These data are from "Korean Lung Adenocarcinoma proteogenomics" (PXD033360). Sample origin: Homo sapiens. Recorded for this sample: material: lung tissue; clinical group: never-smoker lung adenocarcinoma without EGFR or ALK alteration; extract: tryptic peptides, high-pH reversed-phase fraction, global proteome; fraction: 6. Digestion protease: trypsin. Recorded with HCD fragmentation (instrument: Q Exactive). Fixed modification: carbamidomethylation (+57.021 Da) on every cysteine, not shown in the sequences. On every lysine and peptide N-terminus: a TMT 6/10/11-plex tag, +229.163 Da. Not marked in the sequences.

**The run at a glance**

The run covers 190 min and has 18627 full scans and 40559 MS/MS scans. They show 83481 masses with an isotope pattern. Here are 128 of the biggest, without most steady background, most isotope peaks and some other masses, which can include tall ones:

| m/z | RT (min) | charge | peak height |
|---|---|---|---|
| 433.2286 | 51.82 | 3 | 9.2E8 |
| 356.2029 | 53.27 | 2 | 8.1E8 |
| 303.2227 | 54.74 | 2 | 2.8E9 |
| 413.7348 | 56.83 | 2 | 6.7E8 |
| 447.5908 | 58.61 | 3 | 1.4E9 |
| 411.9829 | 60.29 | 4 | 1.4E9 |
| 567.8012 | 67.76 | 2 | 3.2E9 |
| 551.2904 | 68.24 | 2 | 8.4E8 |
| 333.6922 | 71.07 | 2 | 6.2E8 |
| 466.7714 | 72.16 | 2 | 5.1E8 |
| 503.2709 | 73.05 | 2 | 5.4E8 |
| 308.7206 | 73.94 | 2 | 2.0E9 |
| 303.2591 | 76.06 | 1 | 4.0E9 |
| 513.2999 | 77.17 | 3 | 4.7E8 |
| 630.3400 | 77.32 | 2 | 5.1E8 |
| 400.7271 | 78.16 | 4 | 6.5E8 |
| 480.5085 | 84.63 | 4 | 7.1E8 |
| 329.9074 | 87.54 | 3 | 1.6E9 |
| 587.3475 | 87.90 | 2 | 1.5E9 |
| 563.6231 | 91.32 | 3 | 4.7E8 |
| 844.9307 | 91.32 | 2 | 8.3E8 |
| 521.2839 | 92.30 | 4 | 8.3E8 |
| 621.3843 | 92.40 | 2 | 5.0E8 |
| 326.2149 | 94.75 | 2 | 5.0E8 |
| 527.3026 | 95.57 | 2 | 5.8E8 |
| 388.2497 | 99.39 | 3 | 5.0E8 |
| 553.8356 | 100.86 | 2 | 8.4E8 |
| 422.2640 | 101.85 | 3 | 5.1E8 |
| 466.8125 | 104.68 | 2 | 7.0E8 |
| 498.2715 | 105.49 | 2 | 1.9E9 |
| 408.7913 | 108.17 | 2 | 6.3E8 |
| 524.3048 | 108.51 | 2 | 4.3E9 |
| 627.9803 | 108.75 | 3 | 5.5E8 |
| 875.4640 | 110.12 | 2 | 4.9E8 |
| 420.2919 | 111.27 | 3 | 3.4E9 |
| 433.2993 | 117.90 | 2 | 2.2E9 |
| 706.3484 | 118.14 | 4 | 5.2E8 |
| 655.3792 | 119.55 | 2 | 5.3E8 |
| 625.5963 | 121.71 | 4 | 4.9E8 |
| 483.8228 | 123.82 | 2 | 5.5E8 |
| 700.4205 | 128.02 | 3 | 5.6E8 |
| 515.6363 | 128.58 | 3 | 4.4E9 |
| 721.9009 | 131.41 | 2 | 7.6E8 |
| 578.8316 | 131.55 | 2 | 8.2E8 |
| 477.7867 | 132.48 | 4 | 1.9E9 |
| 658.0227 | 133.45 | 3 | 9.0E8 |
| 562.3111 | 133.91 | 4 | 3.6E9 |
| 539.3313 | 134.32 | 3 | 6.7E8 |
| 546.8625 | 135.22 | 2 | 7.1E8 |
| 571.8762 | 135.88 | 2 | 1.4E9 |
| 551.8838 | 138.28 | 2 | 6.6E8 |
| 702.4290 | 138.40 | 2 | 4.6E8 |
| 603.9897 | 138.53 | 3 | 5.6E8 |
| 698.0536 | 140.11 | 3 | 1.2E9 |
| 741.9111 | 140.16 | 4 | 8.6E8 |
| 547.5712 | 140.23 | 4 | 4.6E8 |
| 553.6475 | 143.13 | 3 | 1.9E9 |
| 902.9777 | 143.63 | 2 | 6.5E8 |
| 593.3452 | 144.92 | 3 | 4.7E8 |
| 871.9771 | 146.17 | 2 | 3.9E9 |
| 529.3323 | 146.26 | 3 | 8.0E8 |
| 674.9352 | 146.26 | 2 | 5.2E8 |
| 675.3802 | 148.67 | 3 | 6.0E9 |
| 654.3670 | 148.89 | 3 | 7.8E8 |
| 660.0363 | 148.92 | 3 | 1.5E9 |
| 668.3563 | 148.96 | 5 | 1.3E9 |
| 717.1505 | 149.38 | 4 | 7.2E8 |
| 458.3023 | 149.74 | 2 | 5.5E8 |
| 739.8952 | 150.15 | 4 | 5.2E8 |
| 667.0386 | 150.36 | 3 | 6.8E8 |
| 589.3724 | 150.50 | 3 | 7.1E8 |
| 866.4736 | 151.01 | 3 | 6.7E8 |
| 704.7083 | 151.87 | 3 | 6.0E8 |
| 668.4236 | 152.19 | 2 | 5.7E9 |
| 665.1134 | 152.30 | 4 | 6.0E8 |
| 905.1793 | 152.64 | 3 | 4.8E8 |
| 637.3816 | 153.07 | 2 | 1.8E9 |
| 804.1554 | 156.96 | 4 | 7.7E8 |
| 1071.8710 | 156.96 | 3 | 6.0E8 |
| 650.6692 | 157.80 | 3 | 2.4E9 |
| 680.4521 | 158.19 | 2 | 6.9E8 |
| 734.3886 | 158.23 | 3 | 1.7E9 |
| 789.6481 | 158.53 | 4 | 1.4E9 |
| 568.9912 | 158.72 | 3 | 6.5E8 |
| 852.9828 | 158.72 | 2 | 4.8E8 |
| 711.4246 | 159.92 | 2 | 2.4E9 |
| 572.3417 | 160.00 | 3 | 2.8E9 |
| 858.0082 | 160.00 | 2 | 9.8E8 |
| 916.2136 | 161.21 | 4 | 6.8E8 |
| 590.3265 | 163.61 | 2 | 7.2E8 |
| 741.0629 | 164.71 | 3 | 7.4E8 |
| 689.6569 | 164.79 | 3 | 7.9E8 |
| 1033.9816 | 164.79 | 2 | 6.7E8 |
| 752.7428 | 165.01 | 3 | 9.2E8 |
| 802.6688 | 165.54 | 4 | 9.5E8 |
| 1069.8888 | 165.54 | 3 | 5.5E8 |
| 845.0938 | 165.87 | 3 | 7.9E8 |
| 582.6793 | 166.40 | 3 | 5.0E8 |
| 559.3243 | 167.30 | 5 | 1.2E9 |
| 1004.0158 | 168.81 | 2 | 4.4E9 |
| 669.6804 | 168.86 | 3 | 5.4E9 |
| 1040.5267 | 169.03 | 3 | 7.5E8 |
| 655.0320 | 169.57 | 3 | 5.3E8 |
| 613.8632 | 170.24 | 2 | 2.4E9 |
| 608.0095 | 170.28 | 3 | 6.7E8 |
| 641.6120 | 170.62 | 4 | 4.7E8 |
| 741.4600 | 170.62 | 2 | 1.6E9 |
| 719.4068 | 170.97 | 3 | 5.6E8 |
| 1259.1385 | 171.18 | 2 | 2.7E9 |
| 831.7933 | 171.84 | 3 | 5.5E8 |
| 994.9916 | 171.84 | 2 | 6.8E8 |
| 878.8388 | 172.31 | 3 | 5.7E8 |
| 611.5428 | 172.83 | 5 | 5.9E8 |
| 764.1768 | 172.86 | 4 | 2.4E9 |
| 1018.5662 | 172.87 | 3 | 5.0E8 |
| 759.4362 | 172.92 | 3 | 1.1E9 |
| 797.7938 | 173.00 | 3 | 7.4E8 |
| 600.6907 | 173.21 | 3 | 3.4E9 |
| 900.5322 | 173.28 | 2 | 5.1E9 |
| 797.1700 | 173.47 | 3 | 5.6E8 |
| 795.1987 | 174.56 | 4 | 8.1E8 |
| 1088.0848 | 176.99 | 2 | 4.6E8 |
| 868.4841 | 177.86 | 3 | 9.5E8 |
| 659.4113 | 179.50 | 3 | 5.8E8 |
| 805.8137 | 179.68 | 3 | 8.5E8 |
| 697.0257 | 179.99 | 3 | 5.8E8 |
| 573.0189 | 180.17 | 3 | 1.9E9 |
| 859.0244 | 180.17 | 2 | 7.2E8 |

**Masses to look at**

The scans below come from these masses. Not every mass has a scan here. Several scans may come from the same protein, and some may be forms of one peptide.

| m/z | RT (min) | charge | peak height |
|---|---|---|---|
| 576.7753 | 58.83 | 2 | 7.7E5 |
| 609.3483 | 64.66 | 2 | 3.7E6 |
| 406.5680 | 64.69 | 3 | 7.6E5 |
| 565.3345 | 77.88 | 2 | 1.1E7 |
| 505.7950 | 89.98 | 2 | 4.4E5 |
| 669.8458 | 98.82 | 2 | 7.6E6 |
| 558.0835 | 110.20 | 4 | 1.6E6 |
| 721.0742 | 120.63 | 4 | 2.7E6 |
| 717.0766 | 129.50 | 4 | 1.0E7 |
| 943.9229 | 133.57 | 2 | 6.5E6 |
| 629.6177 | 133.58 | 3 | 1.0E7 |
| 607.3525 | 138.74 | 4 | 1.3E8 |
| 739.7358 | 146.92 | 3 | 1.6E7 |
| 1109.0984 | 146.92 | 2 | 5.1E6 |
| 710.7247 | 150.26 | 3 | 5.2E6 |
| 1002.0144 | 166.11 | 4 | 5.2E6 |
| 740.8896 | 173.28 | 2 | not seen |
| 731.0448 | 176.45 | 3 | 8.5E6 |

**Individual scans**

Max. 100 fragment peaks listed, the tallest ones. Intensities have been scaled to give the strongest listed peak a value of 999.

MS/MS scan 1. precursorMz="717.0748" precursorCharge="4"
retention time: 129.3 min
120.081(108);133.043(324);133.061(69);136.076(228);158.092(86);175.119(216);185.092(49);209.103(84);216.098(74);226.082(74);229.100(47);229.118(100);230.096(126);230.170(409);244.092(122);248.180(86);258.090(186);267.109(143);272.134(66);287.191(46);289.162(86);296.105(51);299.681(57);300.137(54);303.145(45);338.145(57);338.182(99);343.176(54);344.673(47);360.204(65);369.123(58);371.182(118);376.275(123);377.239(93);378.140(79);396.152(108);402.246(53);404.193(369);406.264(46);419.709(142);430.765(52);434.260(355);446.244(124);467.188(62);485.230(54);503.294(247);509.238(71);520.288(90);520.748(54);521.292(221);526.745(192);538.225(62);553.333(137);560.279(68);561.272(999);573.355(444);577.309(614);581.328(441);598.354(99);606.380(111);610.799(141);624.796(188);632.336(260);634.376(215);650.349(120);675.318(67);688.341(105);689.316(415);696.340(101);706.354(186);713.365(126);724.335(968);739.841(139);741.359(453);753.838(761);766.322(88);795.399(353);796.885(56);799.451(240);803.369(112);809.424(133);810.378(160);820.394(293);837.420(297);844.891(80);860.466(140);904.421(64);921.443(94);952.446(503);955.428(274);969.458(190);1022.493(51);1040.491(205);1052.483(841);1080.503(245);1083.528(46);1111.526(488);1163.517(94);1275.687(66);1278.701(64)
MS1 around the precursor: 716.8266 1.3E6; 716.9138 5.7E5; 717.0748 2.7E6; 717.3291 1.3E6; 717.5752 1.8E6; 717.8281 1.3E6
Proposed peptide: FGFCPMAAHEEICTTNEGVM[+15.9949]YR (0.99)
Protein: Fibronectin (FN1, P02751)
Matched peaks:
175.119 → y1
338.182 → y2
377.239 → b1
434.260 → b2
581.328 → b3
741.359 → b4
969.458 → b6
1040.491 → b7
1111.526 → b8
624.796 → b9++
689.316 → b10++
753.838 → b11++
810.378 → b12++
158.092 → y1-NH3
520.288 → y4-CH4SO
577.309 → y5-CH4SO
706.354 → y6-CH4SO
921.443 → y8-CH4SO
1022.493 → y9-CH4SO
820.394 → b5-H2O
406.264 → a2
553.333 → a3
713.365 → a4
1083.528 → a8
300.137 → int. PMA
338.145 → int. AHE
378.140 → int. HEE-H2O
396.152 → int. HEE
467.188 → int. AHEE
509.238 → int. HEEI
120.081 → F immonium
133.043 → C(cam) immonium
136.076 → Y immonium
230.170 → cleaved tag

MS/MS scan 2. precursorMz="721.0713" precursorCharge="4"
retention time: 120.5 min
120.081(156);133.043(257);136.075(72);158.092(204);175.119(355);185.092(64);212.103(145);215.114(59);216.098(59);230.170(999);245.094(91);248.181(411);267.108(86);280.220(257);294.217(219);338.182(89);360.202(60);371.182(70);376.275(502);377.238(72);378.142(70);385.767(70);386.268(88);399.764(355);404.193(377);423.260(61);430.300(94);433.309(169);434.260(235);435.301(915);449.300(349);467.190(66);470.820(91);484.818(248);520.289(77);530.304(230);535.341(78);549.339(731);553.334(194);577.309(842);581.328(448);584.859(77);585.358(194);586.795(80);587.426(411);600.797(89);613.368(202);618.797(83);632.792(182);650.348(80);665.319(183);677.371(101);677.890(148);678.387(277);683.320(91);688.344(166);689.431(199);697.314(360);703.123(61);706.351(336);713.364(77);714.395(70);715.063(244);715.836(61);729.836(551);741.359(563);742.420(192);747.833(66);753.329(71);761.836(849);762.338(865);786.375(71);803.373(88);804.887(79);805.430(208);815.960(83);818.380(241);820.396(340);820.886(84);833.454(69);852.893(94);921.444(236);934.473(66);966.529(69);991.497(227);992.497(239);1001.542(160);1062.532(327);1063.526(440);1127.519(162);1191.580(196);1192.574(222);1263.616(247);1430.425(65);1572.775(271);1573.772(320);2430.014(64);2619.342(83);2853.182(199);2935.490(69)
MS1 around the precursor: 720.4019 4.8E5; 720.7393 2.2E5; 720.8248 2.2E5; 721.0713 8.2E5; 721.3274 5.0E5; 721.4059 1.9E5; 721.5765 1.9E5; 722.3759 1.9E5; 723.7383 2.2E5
Compared with scan 1, the neutral mass is about 15.99 Da heavier. Recurring here: that scan's b1, b2, b3, b4, y1 and y2. Moved by the same mass, divided by the ion's charge: scan 1's b8 to 1127.519, b9++ to 632.792, b10++ to 697.314, b11++ to 761.836, b12++ to 818.380.
Proposed peptide: FGFCPM[+15.9949]AAHEEICTTNEGVM[+15.9949]YR (0.99)
Protein: Fibronectin (FN1, P02751)
Matched peaks:
175.119 → y1
338.182 → y2
377.238 → b1
434.260 → b2
581.328 → b3
741.359 → b4
1127.519 → b8
632.792 → b9++
697.314 → b10++
761.836 → b11++
818.380 → b12++
158.092 → y1-NH3
520.289 → y4-CH4SO
577.309 → y5-CH4SO
706.351 → y6-CH4SO
753.329 → y6-NH3
921.444 → y8-CH4SO
2430.014 → y20-H2O
820.396 → b5-H2O
1063.526 → b8-CH4SO
553.334 → a3
713.364 → a4
467.190 → int. AHEE
120.081 → F immonium
133.043 → C(cam) immonium
136.075 → Y immonium
230.170 → cleaved tag
762.338 → b11++ isotope

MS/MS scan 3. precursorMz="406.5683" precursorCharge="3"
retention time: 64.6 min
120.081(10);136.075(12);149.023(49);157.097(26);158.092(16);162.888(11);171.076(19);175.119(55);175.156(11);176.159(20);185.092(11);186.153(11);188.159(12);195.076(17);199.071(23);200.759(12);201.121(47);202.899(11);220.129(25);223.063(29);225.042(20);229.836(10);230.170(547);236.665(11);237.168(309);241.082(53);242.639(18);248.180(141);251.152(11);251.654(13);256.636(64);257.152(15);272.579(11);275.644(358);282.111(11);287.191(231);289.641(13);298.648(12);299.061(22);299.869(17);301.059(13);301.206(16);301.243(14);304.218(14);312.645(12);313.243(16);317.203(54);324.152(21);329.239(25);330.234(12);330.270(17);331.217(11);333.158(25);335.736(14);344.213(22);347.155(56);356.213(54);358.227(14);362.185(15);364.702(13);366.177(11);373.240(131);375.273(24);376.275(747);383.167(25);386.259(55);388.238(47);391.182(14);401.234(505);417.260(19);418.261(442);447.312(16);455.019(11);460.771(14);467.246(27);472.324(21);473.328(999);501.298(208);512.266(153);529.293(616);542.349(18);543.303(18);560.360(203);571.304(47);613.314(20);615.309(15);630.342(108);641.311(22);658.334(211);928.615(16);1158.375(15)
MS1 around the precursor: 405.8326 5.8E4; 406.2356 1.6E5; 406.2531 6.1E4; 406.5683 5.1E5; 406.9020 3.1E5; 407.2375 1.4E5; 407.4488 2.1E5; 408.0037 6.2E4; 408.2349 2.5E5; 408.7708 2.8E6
Proposed peptide: GNQESPK (0.99)
Protein: Fibronectin (FN1, P02751)
Matched peaks:
376.275 → y1
473.328 → y2
237.168 → y2++
560.360 → y3
287.191 → b1
401.234 → b2
529.293 → b3
658.334 → b4
542.349 → y3-H2O
512.266 → b3-NH3
641.311 → b4-NH3
373.240 → a2
501.298 → a3
630.342 → a4
157.097 → int. SP-CO
185.092 → int. SP
230.170 → cleaved tag

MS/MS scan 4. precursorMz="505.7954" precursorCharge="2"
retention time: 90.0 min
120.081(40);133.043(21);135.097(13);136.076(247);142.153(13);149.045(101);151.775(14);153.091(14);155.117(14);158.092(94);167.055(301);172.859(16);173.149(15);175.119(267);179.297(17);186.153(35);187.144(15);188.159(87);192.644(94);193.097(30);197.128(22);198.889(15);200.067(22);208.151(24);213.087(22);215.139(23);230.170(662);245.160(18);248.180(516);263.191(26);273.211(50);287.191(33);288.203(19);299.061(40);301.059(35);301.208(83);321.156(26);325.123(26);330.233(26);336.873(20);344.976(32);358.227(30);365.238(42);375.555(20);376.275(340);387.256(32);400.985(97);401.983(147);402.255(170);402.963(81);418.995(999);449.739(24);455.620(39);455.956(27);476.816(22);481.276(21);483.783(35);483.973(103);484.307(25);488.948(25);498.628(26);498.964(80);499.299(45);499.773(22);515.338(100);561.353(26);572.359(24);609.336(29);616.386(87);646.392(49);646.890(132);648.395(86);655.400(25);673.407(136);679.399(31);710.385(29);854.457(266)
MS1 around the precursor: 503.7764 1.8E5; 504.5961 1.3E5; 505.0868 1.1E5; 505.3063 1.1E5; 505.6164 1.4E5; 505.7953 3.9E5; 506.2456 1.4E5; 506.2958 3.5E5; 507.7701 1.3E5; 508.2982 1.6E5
Proposed peptide: ATITGYR (0.98)
Protein: Fibronectin (FN1, P02751)
Matched peaks:
175.119 → y1
609.336 → y5
710.385 → y6
301.208 → b1
402.255 → b2
515.338 → b3
616.386 → b4
673.407 → b5
158.092 → y1-NH3
321.156 → y2-NH3
655.400 → b5-H2O
273.211 → a1
136.076 → Y immonium
230.170 → cleaved tag

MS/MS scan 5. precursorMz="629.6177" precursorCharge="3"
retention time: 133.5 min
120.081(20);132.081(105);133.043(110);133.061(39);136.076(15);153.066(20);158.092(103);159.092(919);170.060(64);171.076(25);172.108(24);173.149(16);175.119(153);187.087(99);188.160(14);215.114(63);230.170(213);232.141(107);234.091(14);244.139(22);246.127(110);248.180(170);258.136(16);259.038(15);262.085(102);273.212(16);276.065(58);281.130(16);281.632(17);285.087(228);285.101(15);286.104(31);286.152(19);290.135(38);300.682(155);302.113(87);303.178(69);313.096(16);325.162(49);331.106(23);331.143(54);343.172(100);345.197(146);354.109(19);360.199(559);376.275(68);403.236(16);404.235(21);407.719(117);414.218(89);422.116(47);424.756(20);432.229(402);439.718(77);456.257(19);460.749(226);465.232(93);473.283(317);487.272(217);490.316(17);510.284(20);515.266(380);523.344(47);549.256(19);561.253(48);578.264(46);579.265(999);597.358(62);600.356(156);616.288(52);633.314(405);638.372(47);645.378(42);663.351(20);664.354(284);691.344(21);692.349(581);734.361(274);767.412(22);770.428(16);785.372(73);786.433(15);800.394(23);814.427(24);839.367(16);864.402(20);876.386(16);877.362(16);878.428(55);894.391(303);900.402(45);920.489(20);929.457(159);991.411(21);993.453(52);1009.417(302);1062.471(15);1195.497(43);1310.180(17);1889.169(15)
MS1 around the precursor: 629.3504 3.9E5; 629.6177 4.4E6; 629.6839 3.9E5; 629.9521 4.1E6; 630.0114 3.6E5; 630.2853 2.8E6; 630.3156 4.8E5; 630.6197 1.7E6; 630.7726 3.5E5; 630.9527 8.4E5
Proposed peptide: DSM[+15.9949]IWDCTCIGAGR (0.99)
Protein: Fibronectin (FN1, P02751)
Matched peaks:
175.119 → y1
232.141 → y2
303.178 → y3
360.199 → y4
473.283 → y5
633.314 → y6
734.361 → y7
894.391 → y8
1009.417 → y9
1195.497 → y10
345.197 → b1
432.229 → b2
579.265 → b3
692.349 → b4
878.428 → b5
993.453 → b6
158.092 → y1-NH3
215.114 → y2-NH3
286.152 → y3-NH3
343.172 → y4-NH3
456.257 → y5-NH3
616.288 → y6-NH3
876.386 → y8-H2O
877.362 → y8-NH3
991.411 → y9-H2O
414.218 → b2-H2O
515.266 → b3-CH4SO
561.253 → b3-H2O
814.427 → b5-CH4SO
929.457 → b6-CH4SO
404.235 → a2
664.354 → a4
234.091 → int. CT-CO
262.085 → int. CT
276.065 → int. DC
302.113 → int. WD
331.143 → int. CIG
422.116 → int. CTC
133.043 → C(cam) immonium
159.092 → W immonium
230.170 → cleaved tag

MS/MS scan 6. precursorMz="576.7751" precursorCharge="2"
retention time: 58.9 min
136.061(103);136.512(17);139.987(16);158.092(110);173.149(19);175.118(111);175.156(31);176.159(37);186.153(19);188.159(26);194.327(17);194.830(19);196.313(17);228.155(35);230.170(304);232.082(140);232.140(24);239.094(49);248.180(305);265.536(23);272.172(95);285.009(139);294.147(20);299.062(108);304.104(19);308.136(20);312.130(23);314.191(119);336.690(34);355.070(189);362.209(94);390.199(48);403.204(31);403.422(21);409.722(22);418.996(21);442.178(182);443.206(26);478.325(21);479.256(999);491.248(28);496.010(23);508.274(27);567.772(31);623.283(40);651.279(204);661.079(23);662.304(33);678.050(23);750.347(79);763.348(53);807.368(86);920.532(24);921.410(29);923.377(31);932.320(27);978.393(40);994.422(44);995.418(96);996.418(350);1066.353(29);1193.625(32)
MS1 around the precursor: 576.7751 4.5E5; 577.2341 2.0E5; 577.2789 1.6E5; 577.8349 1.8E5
Proposed peptide: CTCVGNGR (0.99)
Protein: Fibronectin (FN1, P02751)
Matched peaks:
175.118 → y1
232.140 → y2
403.204 → y4
662.304 → y6
763.348 → y7
390.199 → b1
491.248 → b2
651.279 → b3
750.347 → b4
807.368 → b5
921.410 → b6
158.092 → y1-NH3
362.209 → a1
623.283 → a3
567.772 → precursor-H2O++
230.170 → cleaved tag

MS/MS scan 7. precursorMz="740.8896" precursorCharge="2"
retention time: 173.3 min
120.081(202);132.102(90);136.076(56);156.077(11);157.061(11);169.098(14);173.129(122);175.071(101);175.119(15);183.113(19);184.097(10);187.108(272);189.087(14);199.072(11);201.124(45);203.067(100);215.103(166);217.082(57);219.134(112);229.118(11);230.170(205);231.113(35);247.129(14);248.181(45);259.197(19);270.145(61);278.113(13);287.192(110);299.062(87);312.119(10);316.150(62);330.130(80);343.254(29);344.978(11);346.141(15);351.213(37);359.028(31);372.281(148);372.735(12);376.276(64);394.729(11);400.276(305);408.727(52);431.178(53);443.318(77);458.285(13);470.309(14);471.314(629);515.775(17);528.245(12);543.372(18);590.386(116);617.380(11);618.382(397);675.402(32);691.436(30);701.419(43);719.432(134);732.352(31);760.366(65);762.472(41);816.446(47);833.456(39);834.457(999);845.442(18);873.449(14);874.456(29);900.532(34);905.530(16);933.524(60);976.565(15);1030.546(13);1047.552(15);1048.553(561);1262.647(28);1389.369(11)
Proposed peptide: GLAFTDVDVDSI (0.99)
Protein: Fibronectin (FN1, P02751)
Matched peaks:
132.102 → y1
219.134 → y2
287.192 → b1
400.276 → b2
471.314 → b3
618.382 → b4
719.432 → b5
834.457 → b6
933.524 → b7
1048.553 → b8
1262.647 → b10
201.124 → y2-H2O
316.150 → y3-H2O
701.419 → b5-H2O
816.446 → b6-H2O
1030.546 → b8-H2O
259.197 → a1
372.281 → a2
443.318 → a3
590.386 → a4
691.436 → a5
905.530 → a7
175.071 → int. DS-CO
187.108 → int. DV-CO
189.087 → int. TD-CO
199.072 → int. TD-H2O
203.067 → int. DS
215.103 → int. DV
217.082 → int. TD
330.130 → int. DVD
431.178 → int. TDVD
120.081 → F immonium
230.170 → cleaved tag

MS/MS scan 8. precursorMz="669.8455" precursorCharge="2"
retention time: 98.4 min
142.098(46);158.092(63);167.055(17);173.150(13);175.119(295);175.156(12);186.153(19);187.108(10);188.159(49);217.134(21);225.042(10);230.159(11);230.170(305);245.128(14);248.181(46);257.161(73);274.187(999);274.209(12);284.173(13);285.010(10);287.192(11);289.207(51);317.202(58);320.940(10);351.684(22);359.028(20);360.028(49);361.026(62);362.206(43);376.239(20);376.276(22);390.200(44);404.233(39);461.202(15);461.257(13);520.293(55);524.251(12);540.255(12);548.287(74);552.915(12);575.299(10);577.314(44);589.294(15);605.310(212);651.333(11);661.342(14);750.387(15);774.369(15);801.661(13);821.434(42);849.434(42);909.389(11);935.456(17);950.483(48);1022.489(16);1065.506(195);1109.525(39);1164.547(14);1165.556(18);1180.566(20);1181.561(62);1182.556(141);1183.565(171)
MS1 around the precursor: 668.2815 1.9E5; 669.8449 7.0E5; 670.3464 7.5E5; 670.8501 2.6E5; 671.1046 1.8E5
Proposed peptide: SSGSGPFTDVR (0.99)
Protein: Fibronectin (FN1, P02751)
Matched peaks:
175.119 → y1
274.187 → y2
935.456 → y9
1022.489 → y10
317.202 → b1
404.233 → b2
461.257 → b3
548.287 → b4
605.310 → b5
849.434 → b7
950.483 → b8
1065.506 → b9
158.092 → y1-NH3
257.161 → y2-NH3
774.369 → y7-NH3
289.207 → a1
376.239 → a2
520.293 → a4
577.314 → a5
821.434 → a7
217.134 → int. PF-CO
245.128 → int. PF
461.202 → int. PFTD
230.170 → cleaved tag

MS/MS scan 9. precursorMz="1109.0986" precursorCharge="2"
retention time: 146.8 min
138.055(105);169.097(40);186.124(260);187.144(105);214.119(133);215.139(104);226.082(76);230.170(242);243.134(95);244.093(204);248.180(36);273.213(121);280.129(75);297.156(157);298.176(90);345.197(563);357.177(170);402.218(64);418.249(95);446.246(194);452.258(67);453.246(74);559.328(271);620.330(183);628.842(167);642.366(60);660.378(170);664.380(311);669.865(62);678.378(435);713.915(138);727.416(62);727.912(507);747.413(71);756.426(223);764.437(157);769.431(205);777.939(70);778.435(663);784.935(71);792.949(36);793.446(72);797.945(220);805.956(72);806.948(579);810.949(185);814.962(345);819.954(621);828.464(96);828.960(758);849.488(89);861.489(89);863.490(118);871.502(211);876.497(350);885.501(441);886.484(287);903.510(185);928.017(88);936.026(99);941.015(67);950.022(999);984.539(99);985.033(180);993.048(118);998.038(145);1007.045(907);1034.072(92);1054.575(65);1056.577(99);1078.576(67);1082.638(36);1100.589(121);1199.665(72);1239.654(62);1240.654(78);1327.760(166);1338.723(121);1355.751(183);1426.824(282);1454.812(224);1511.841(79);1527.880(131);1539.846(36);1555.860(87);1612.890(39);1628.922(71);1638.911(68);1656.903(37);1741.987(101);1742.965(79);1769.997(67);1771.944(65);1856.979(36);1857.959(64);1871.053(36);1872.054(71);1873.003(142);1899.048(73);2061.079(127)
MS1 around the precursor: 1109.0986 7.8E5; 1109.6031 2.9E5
Proposed peptide: DTLTSRPAQGVVTTLENVS (0.99)
Protein: Fibronectin (FN1, P02751)
Matched peaks:
1771.944 → y17
886.484 → y17++
1873.003 → y18
345.197 → b1
446.246 → b2
559.328 → b3
660.378 → b4
747.413 → b5
903.510 → b6
1199.665 → b9
628.842 → b10++
1355.751 → b11
678.378 → b11++
1454.812 → b12
727.912 → b12++
1555.860 → b13
778.435 → b13++
1656.903 → b14
828.960 → b14++
1769.997 → b15
885.501 → b15++
1899.048 → b16
950.022 → b16++
1007.045 → b17++
1056.577 → b18++
642.366 → b4-H2O
1054.575 → b8-NH3
1239.654 → b10-NH3
620.330 → b10-NH3++
1338.723 → b11-NH3
669.865 → b11-NH3++
769.431 → b13-H2O++
1638.911 → b14-H2O
819.954 → b14-H2O++
876.497 → b15-H2O++
941.015 → b16-H2O++
998.038 → b17-H2O++
418.249 → a2
1327.760 → a11
1426.824 → a12
1628.922 → a14
1871.053 → a16
1100.589 → precursor-NH3++
169.097 → int. PA
186.124 → int. NV-CO
187.144 → int. TL-CO
214.119 → int. NV
215.139 → int. TL
226.082 → int. EN-H2O
243.134 → int. LE
244.093 → int. EN
297.156 → int. PAQ
357.177 → int. LEN
453.246 → int. PAQGV
230.170 → cleaved tag
1240.654 → b10-NH3 isotope
1872.054 → a16 isotope

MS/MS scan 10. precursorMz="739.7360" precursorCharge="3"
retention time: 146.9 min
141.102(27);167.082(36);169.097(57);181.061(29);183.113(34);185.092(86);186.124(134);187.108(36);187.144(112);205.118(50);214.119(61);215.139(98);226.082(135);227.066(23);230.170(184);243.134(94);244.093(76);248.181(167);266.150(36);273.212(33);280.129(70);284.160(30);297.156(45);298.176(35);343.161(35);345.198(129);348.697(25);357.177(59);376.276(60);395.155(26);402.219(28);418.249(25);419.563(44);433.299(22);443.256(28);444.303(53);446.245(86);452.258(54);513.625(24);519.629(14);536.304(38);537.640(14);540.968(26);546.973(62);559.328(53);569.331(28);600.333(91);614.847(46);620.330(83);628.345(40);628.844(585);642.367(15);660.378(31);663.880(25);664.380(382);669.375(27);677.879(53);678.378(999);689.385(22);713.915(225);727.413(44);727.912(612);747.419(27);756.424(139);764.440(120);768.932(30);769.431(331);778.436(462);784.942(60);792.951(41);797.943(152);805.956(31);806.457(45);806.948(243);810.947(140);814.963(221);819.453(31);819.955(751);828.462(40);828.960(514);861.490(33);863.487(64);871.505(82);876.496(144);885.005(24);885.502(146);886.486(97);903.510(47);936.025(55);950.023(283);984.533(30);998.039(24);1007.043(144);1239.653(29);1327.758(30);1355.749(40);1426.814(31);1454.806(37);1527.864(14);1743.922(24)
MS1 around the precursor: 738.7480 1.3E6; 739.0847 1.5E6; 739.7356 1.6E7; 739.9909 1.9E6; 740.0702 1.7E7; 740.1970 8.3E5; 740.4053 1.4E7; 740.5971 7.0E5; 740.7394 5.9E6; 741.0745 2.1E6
The same neutral mass as scan 9, in a different charge state and at about the same time. Shared peaks include that scan's b12, b12++, b13++, b14++, b15++, b16++, b17++ and y17++.
Proposed peptide: DTLTSRPAQGVVTTLENVS (0.99)
Protein: Fibronectin (FN1, P02751)
Matched peaks:
205.118 → y2
886.486 → y17++
345.198 → b1
446.245 → b2
559.328 → b3
660.378 → b4
903.510 → b6
452.258 → b6++
536.304 → b8++
600.333 → b9++
628.844 → b10++
1355.749 → b11
678.378 → b11++
1454.806 → b12
727.912 → b12++
778.436 → b13++
828.960 → b14++
885.502 → b15++
950.023 → b16++
1007.043 → b17++
187.108 → y2-H2O
642.367 → b4-H2O
443.256 → b6-H2O++
1239.653 → b10-NH3
620.330 → b10-NH3++
669.375 → b11-H2O++
769.431 → b13-H2O++
819.955 → b14-H2O++
876.496 → b15-H2O++
998.039 → b17-H2O++
418.249 → a2
1327.758 → a11
1426.814 → a12
141.102 → int. PA-CO
169.097 → int. PA
186.124 → int. NV-CO
187.144 → int. TL-CO
214.119 → int. NV
215.139 → int. TL
226.082 → int. EN-H2O
243.134 → int. LE
244.093 → int. EN
297.156 → int. PAQ
343.161 → int. ENV
357.177 → int. LEN
230.170 → cleaved tag

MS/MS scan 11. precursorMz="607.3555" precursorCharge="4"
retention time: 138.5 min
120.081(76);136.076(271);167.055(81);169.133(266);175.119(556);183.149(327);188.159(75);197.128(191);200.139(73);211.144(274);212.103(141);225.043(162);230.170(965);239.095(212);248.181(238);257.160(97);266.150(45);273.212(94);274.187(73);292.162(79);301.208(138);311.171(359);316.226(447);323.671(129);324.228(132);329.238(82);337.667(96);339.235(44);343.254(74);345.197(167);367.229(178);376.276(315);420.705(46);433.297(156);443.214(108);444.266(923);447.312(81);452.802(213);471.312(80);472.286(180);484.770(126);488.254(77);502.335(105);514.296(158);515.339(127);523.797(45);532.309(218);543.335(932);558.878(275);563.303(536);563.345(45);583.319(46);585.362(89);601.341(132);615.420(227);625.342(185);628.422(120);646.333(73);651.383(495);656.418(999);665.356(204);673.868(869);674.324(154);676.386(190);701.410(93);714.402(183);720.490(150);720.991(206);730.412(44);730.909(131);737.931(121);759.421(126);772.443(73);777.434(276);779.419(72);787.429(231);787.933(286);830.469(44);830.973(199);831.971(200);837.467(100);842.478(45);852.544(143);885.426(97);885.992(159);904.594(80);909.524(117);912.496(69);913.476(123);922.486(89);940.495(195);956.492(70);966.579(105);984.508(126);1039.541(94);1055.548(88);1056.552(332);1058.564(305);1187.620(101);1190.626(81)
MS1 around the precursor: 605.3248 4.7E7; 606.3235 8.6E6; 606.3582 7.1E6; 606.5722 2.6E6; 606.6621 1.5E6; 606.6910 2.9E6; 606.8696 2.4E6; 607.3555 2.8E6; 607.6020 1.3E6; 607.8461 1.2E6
Proposed peptide: VDVIPVNLPGEHGQRLPISR selected as M+1 (0.99)
Protein: Fibronectin (FN1, P02751)
Matched peaks:
175.119 → y1
472.286 → y4
532.309 → y9++
625.342 → y11++
673.868 → y12++
730.412 → y13++
787.429 → y14++
329.238 → b1
444.266 → b2
543.335 → b3
656.418 → b4
852.544 → b6
966.579 → b7
909.524 → y8-NH3
523.797 → y9-NH3++
665.356 → y12-NH3++
912.496 → b15-NH3++
515.339 → a3
628.422 → a4
311.171 → int. PVN
324.228 → int. LPI
230.170 → cleaved tag
730.909 → y13++ isotope
787.933 → y14++ isotope

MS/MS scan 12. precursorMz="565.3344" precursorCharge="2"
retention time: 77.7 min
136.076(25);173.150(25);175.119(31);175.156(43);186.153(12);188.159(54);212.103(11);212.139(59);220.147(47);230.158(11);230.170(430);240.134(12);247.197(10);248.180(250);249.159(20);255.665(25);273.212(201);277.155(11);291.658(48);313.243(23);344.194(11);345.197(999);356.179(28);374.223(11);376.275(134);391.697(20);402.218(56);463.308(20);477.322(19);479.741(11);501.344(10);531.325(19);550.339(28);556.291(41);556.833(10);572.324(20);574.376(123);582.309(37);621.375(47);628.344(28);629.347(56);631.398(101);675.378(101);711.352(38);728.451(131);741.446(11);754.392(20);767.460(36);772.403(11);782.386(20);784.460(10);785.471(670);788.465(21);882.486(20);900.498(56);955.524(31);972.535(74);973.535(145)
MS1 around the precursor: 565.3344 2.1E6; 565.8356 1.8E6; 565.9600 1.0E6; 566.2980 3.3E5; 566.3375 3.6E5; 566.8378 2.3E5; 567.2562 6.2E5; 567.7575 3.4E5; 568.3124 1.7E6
Proposed peptide: N[+0.9840]GPGPTK (0.99)
Protein: Fibronectin (FN1, P02751)
Matched peaks:
376.275 → y1
477.322 → y2
574.376 → y3
631.398 → y4
728.451 → y5
785.471 → y6
345.197 → b1
402.218 → b2
556.291 → b4
754.392 → b6
767.460 → y6-H2O
374.223 → a2
212.103 → int. GPG
230.170 → cleaved tag

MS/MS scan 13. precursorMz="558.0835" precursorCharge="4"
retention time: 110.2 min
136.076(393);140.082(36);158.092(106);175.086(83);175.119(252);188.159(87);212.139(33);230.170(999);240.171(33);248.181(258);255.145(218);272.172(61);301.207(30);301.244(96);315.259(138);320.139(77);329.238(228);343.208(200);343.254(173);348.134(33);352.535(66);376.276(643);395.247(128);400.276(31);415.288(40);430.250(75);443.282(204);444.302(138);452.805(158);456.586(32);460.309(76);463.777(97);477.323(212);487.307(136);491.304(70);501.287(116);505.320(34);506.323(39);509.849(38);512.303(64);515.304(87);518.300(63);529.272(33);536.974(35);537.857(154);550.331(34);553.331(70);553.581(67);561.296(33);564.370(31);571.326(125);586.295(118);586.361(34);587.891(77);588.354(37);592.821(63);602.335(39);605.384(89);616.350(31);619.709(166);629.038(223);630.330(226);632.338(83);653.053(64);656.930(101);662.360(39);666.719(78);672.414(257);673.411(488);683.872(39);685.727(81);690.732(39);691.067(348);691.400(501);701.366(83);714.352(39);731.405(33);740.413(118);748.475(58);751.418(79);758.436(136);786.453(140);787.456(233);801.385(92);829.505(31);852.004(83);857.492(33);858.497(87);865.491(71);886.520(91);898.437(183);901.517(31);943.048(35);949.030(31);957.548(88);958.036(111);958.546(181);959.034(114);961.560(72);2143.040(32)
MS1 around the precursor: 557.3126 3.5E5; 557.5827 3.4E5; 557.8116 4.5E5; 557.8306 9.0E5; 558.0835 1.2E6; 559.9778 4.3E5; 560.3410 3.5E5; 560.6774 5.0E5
Proposed peptide: IGFKLGVRPSQGGEAPR selected as M+2 (0.99)
Protein: Fibronectin (FN1, P02751)
Matched peaks:
175.119 → y1
272.172 → y2
343.208 → y3
529.272 → y5
586.295 → y6
714.352 → y7
801.385 → y8
898.437 → y9
662.360 → y13++
343.254 → b1
400.276 → b2
452.805 → b4++
537.857 → b6++
505.320 → b10+++
943.048 → b14++
629.038 → b14+++
158.092 → y1-NH3
255.145 → y2-NH3
656.930 → b8-NH3++
748.475 → b10-H2O++
315.259 → a1
553.331 → precursor-NH3++++
230.170 → cleaved tag
553.581 → precursor-NH3++++ isotope

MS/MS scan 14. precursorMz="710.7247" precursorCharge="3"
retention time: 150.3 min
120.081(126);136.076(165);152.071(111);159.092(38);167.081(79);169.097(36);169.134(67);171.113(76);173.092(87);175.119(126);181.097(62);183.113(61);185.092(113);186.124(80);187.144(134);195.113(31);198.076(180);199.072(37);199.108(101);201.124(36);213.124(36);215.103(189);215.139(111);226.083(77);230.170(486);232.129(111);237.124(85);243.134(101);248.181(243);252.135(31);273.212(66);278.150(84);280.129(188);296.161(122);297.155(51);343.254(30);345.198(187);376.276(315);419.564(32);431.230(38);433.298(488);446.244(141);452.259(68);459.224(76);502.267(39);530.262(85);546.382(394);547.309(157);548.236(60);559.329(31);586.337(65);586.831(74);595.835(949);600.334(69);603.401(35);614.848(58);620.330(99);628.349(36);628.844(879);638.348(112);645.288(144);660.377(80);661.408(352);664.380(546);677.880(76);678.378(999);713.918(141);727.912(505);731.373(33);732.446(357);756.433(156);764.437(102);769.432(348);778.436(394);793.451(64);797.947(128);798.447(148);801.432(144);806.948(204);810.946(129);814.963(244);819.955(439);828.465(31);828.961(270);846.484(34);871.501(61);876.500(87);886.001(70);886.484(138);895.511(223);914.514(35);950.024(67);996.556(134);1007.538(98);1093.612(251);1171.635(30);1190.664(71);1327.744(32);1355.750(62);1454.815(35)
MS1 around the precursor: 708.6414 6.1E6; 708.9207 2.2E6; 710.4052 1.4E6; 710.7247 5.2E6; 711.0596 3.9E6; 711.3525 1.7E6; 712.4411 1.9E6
Relative to scan 9, this peptide measures about 87.03 Da lighter. Recurring here: that scan's b10++, b11, b11++, b12, b12++, b13++, b14++ and b16++.
Proposed peptide: DTLTSRPAQGVVTTLENV (0.99)
Protein: Fibronectin (FN1, P02751)
Matched peaks:
232.129 → y2
345.198 → b1
446.244 → b2
559.329 → b3
660.377 → b4
452.259 → b6++
600.334 → b9++
628.844 → b10++
1355.750 → b11
678.378 → b11++
1454.815 → b12
727.912 → b12++
778.436 → b13++
828.961 → b14++
950.024 → b16++
215.103 → y2-NH3
886.484 → b6-NH3
620.330 → b10-NH3++
769.432 → b13-H2O++
819.955 → b14-H2O++
876.500 → b15-H2O++
297.155 → int. PAQ
230.170 → cleaved tag

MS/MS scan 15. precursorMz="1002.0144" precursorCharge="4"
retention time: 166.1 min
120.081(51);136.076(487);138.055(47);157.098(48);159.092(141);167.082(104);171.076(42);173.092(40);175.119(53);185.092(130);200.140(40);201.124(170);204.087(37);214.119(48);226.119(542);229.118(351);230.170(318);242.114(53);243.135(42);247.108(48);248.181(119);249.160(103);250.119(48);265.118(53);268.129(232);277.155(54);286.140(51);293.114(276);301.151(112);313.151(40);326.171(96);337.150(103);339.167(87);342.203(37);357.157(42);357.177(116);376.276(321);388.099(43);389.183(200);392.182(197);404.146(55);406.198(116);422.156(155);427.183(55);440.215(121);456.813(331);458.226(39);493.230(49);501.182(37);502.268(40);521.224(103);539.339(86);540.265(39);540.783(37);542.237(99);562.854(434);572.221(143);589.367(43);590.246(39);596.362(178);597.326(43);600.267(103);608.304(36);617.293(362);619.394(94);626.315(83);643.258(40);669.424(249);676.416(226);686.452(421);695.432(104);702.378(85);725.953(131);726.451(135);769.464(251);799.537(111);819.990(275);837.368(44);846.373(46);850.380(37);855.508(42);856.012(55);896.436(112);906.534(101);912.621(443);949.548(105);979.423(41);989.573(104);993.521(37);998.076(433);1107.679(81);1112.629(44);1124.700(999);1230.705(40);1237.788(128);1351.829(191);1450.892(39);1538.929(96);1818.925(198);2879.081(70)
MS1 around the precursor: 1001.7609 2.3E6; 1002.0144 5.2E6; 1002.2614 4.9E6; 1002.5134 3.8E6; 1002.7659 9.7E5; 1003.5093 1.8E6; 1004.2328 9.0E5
Proposed peptide: YELSEEGDEPQYLDLPSTATSVNIPDLLPGRK (0.90)
Protein: Fibronectin (FN1, P02751)
Matched peaks:
376.276 → y1
686.452 → y4
799.537 → y5
912.621 → y6
456.813 → y6++
1124.700 → y8
562.854 → y8++
1237.788 → y9
619.394 → y9++
1351.829 → y10
676.416 → y10++
1450.892 → y11
725.953 → y11++
769.464 → y12++
819.990 → y13++
855.508 → y14++
949.548 → y16++
998.076 → y17++
669.424 → y4-NH3
1107.679 → y8-NH3
157.098 → int. PS-CO
167.082 → int. PS-H2O
173.092 → int. TA
185.092 → int. PS
201.124 → int. LS
214.119 → int. VN
226.119 → int. PQ
229.118 → int. LD
243.135 → int. EL
249.160 → int. YL-CO
268.129 → int. PST-H2O
277.155 → int. YL
286.140 → int. PST
301.151 → int. SVN
326.171 → int. DLP
342.203 → int. LDL
357.177 → int. PSTA
389.183 → int. PQY
392.182 → int. YLD
440.215 → int. NIPD
458.226 → int. PSTAT
502.268 → int. PQYL
617.293 → int. PQYLD
136.076 → Y immonium
230.170 → cleaved tag
726.451 → y11++ isotope
856.012 → y14++ isotope

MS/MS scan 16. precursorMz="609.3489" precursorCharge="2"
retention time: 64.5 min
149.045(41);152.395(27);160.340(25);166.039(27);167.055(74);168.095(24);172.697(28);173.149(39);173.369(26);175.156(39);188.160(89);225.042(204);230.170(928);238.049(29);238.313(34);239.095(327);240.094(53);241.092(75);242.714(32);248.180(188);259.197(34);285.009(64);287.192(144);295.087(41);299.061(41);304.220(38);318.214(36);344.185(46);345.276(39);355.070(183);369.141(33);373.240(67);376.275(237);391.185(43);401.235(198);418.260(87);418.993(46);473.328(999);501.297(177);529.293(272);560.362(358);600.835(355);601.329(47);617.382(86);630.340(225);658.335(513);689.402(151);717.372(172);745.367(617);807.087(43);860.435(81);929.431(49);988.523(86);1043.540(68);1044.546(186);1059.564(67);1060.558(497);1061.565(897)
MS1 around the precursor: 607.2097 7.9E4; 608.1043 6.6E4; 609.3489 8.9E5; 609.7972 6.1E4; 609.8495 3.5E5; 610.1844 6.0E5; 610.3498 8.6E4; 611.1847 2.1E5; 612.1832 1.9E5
The same neutral mass as scan 3, in a different charge state and at about the same time. The peaks in common include scan 3's b1, b2, b3, b4, y1, y2 and y3.
Proposed peptide: GNQESPK (0.99)
Protein: Fibronectin (FN1, P02751)
Matched peaks:
376.275 → y1
473.328 → y2
560.362 → y3
689.402 → y4
287.192 → b1
401.235 → b2
529.293 → b3
658.335 → b4
745.367 → b5
259.197 → a1
373.240 → a2
501.297 → a3
630.340 → a4
717.372 → a5
600.835 → precursor-NH3++
230.170 → cleaved tag

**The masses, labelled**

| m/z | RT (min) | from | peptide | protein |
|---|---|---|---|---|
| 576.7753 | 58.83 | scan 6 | CTCVGNGR | FN1 |
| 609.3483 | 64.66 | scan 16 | GNQESPK | FN1 |
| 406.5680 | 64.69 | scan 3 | GNQESPK | FN1 |
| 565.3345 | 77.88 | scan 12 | N[+0.9840]GPGPTK | FN1 |
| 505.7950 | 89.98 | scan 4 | ATITGYR | FN1 |
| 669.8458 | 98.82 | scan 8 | SSGSGPFTDVR | FN1 |
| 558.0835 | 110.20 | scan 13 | IGFKLGVRPSQGGEAPR selected as M+2 | FN1 |
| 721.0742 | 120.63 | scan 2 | FGFCPM[+15.9949]AAHEEICTTNEGVM[+15.9949]YR | FN1 |
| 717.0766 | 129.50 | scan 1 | FGFCPMAAHEEICTTNEGVM[+15.9949]YR | FN1 |
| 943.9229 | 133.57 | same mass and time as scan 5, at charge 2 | DSM[+15.9949]IWDCTCIGAGR | FN1 |
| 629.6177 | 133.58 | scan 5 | DSM[+15.9949]IWDCTCIGAGR | FN1 |
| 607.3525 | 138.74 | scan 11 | VDVIPVNLPGEHGQRLPISR selected as M+1 | FN1 |
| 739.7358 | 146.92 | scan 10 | DTLTSRPAQGVVTTLENVS | FN1 |
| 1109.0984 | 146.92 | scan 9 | DTLTSRPAQGVVTTLENVS | FN1 |
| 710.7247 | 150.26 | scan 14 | DTLTSRPAQGVVTTLENV | FN1 |
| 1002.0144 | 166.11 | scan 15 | YELSEEGDEPQYLDLPSTATSVNIPDLLPGRK | FN1 |
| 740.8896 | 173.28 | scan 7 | GLAFTDVDVDSI | FN1 |
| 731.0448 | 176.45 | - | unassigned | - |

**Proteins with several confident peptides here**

- Scans 1, 2, 3, 4, 5, 6, 7, 8, 9, 10, 11, 12, 13, 14, 15 and 16: 13 peptides of Fibronectin (FN1, P02751). These scans cover residues 117-130, 280-290, 458-479, 496-503, 754-785, 939-958, 1071-1077, 1113-1129, 1474-1480, 1671-1677, 1728-1739 and 1888-1906 of its 2477 residues.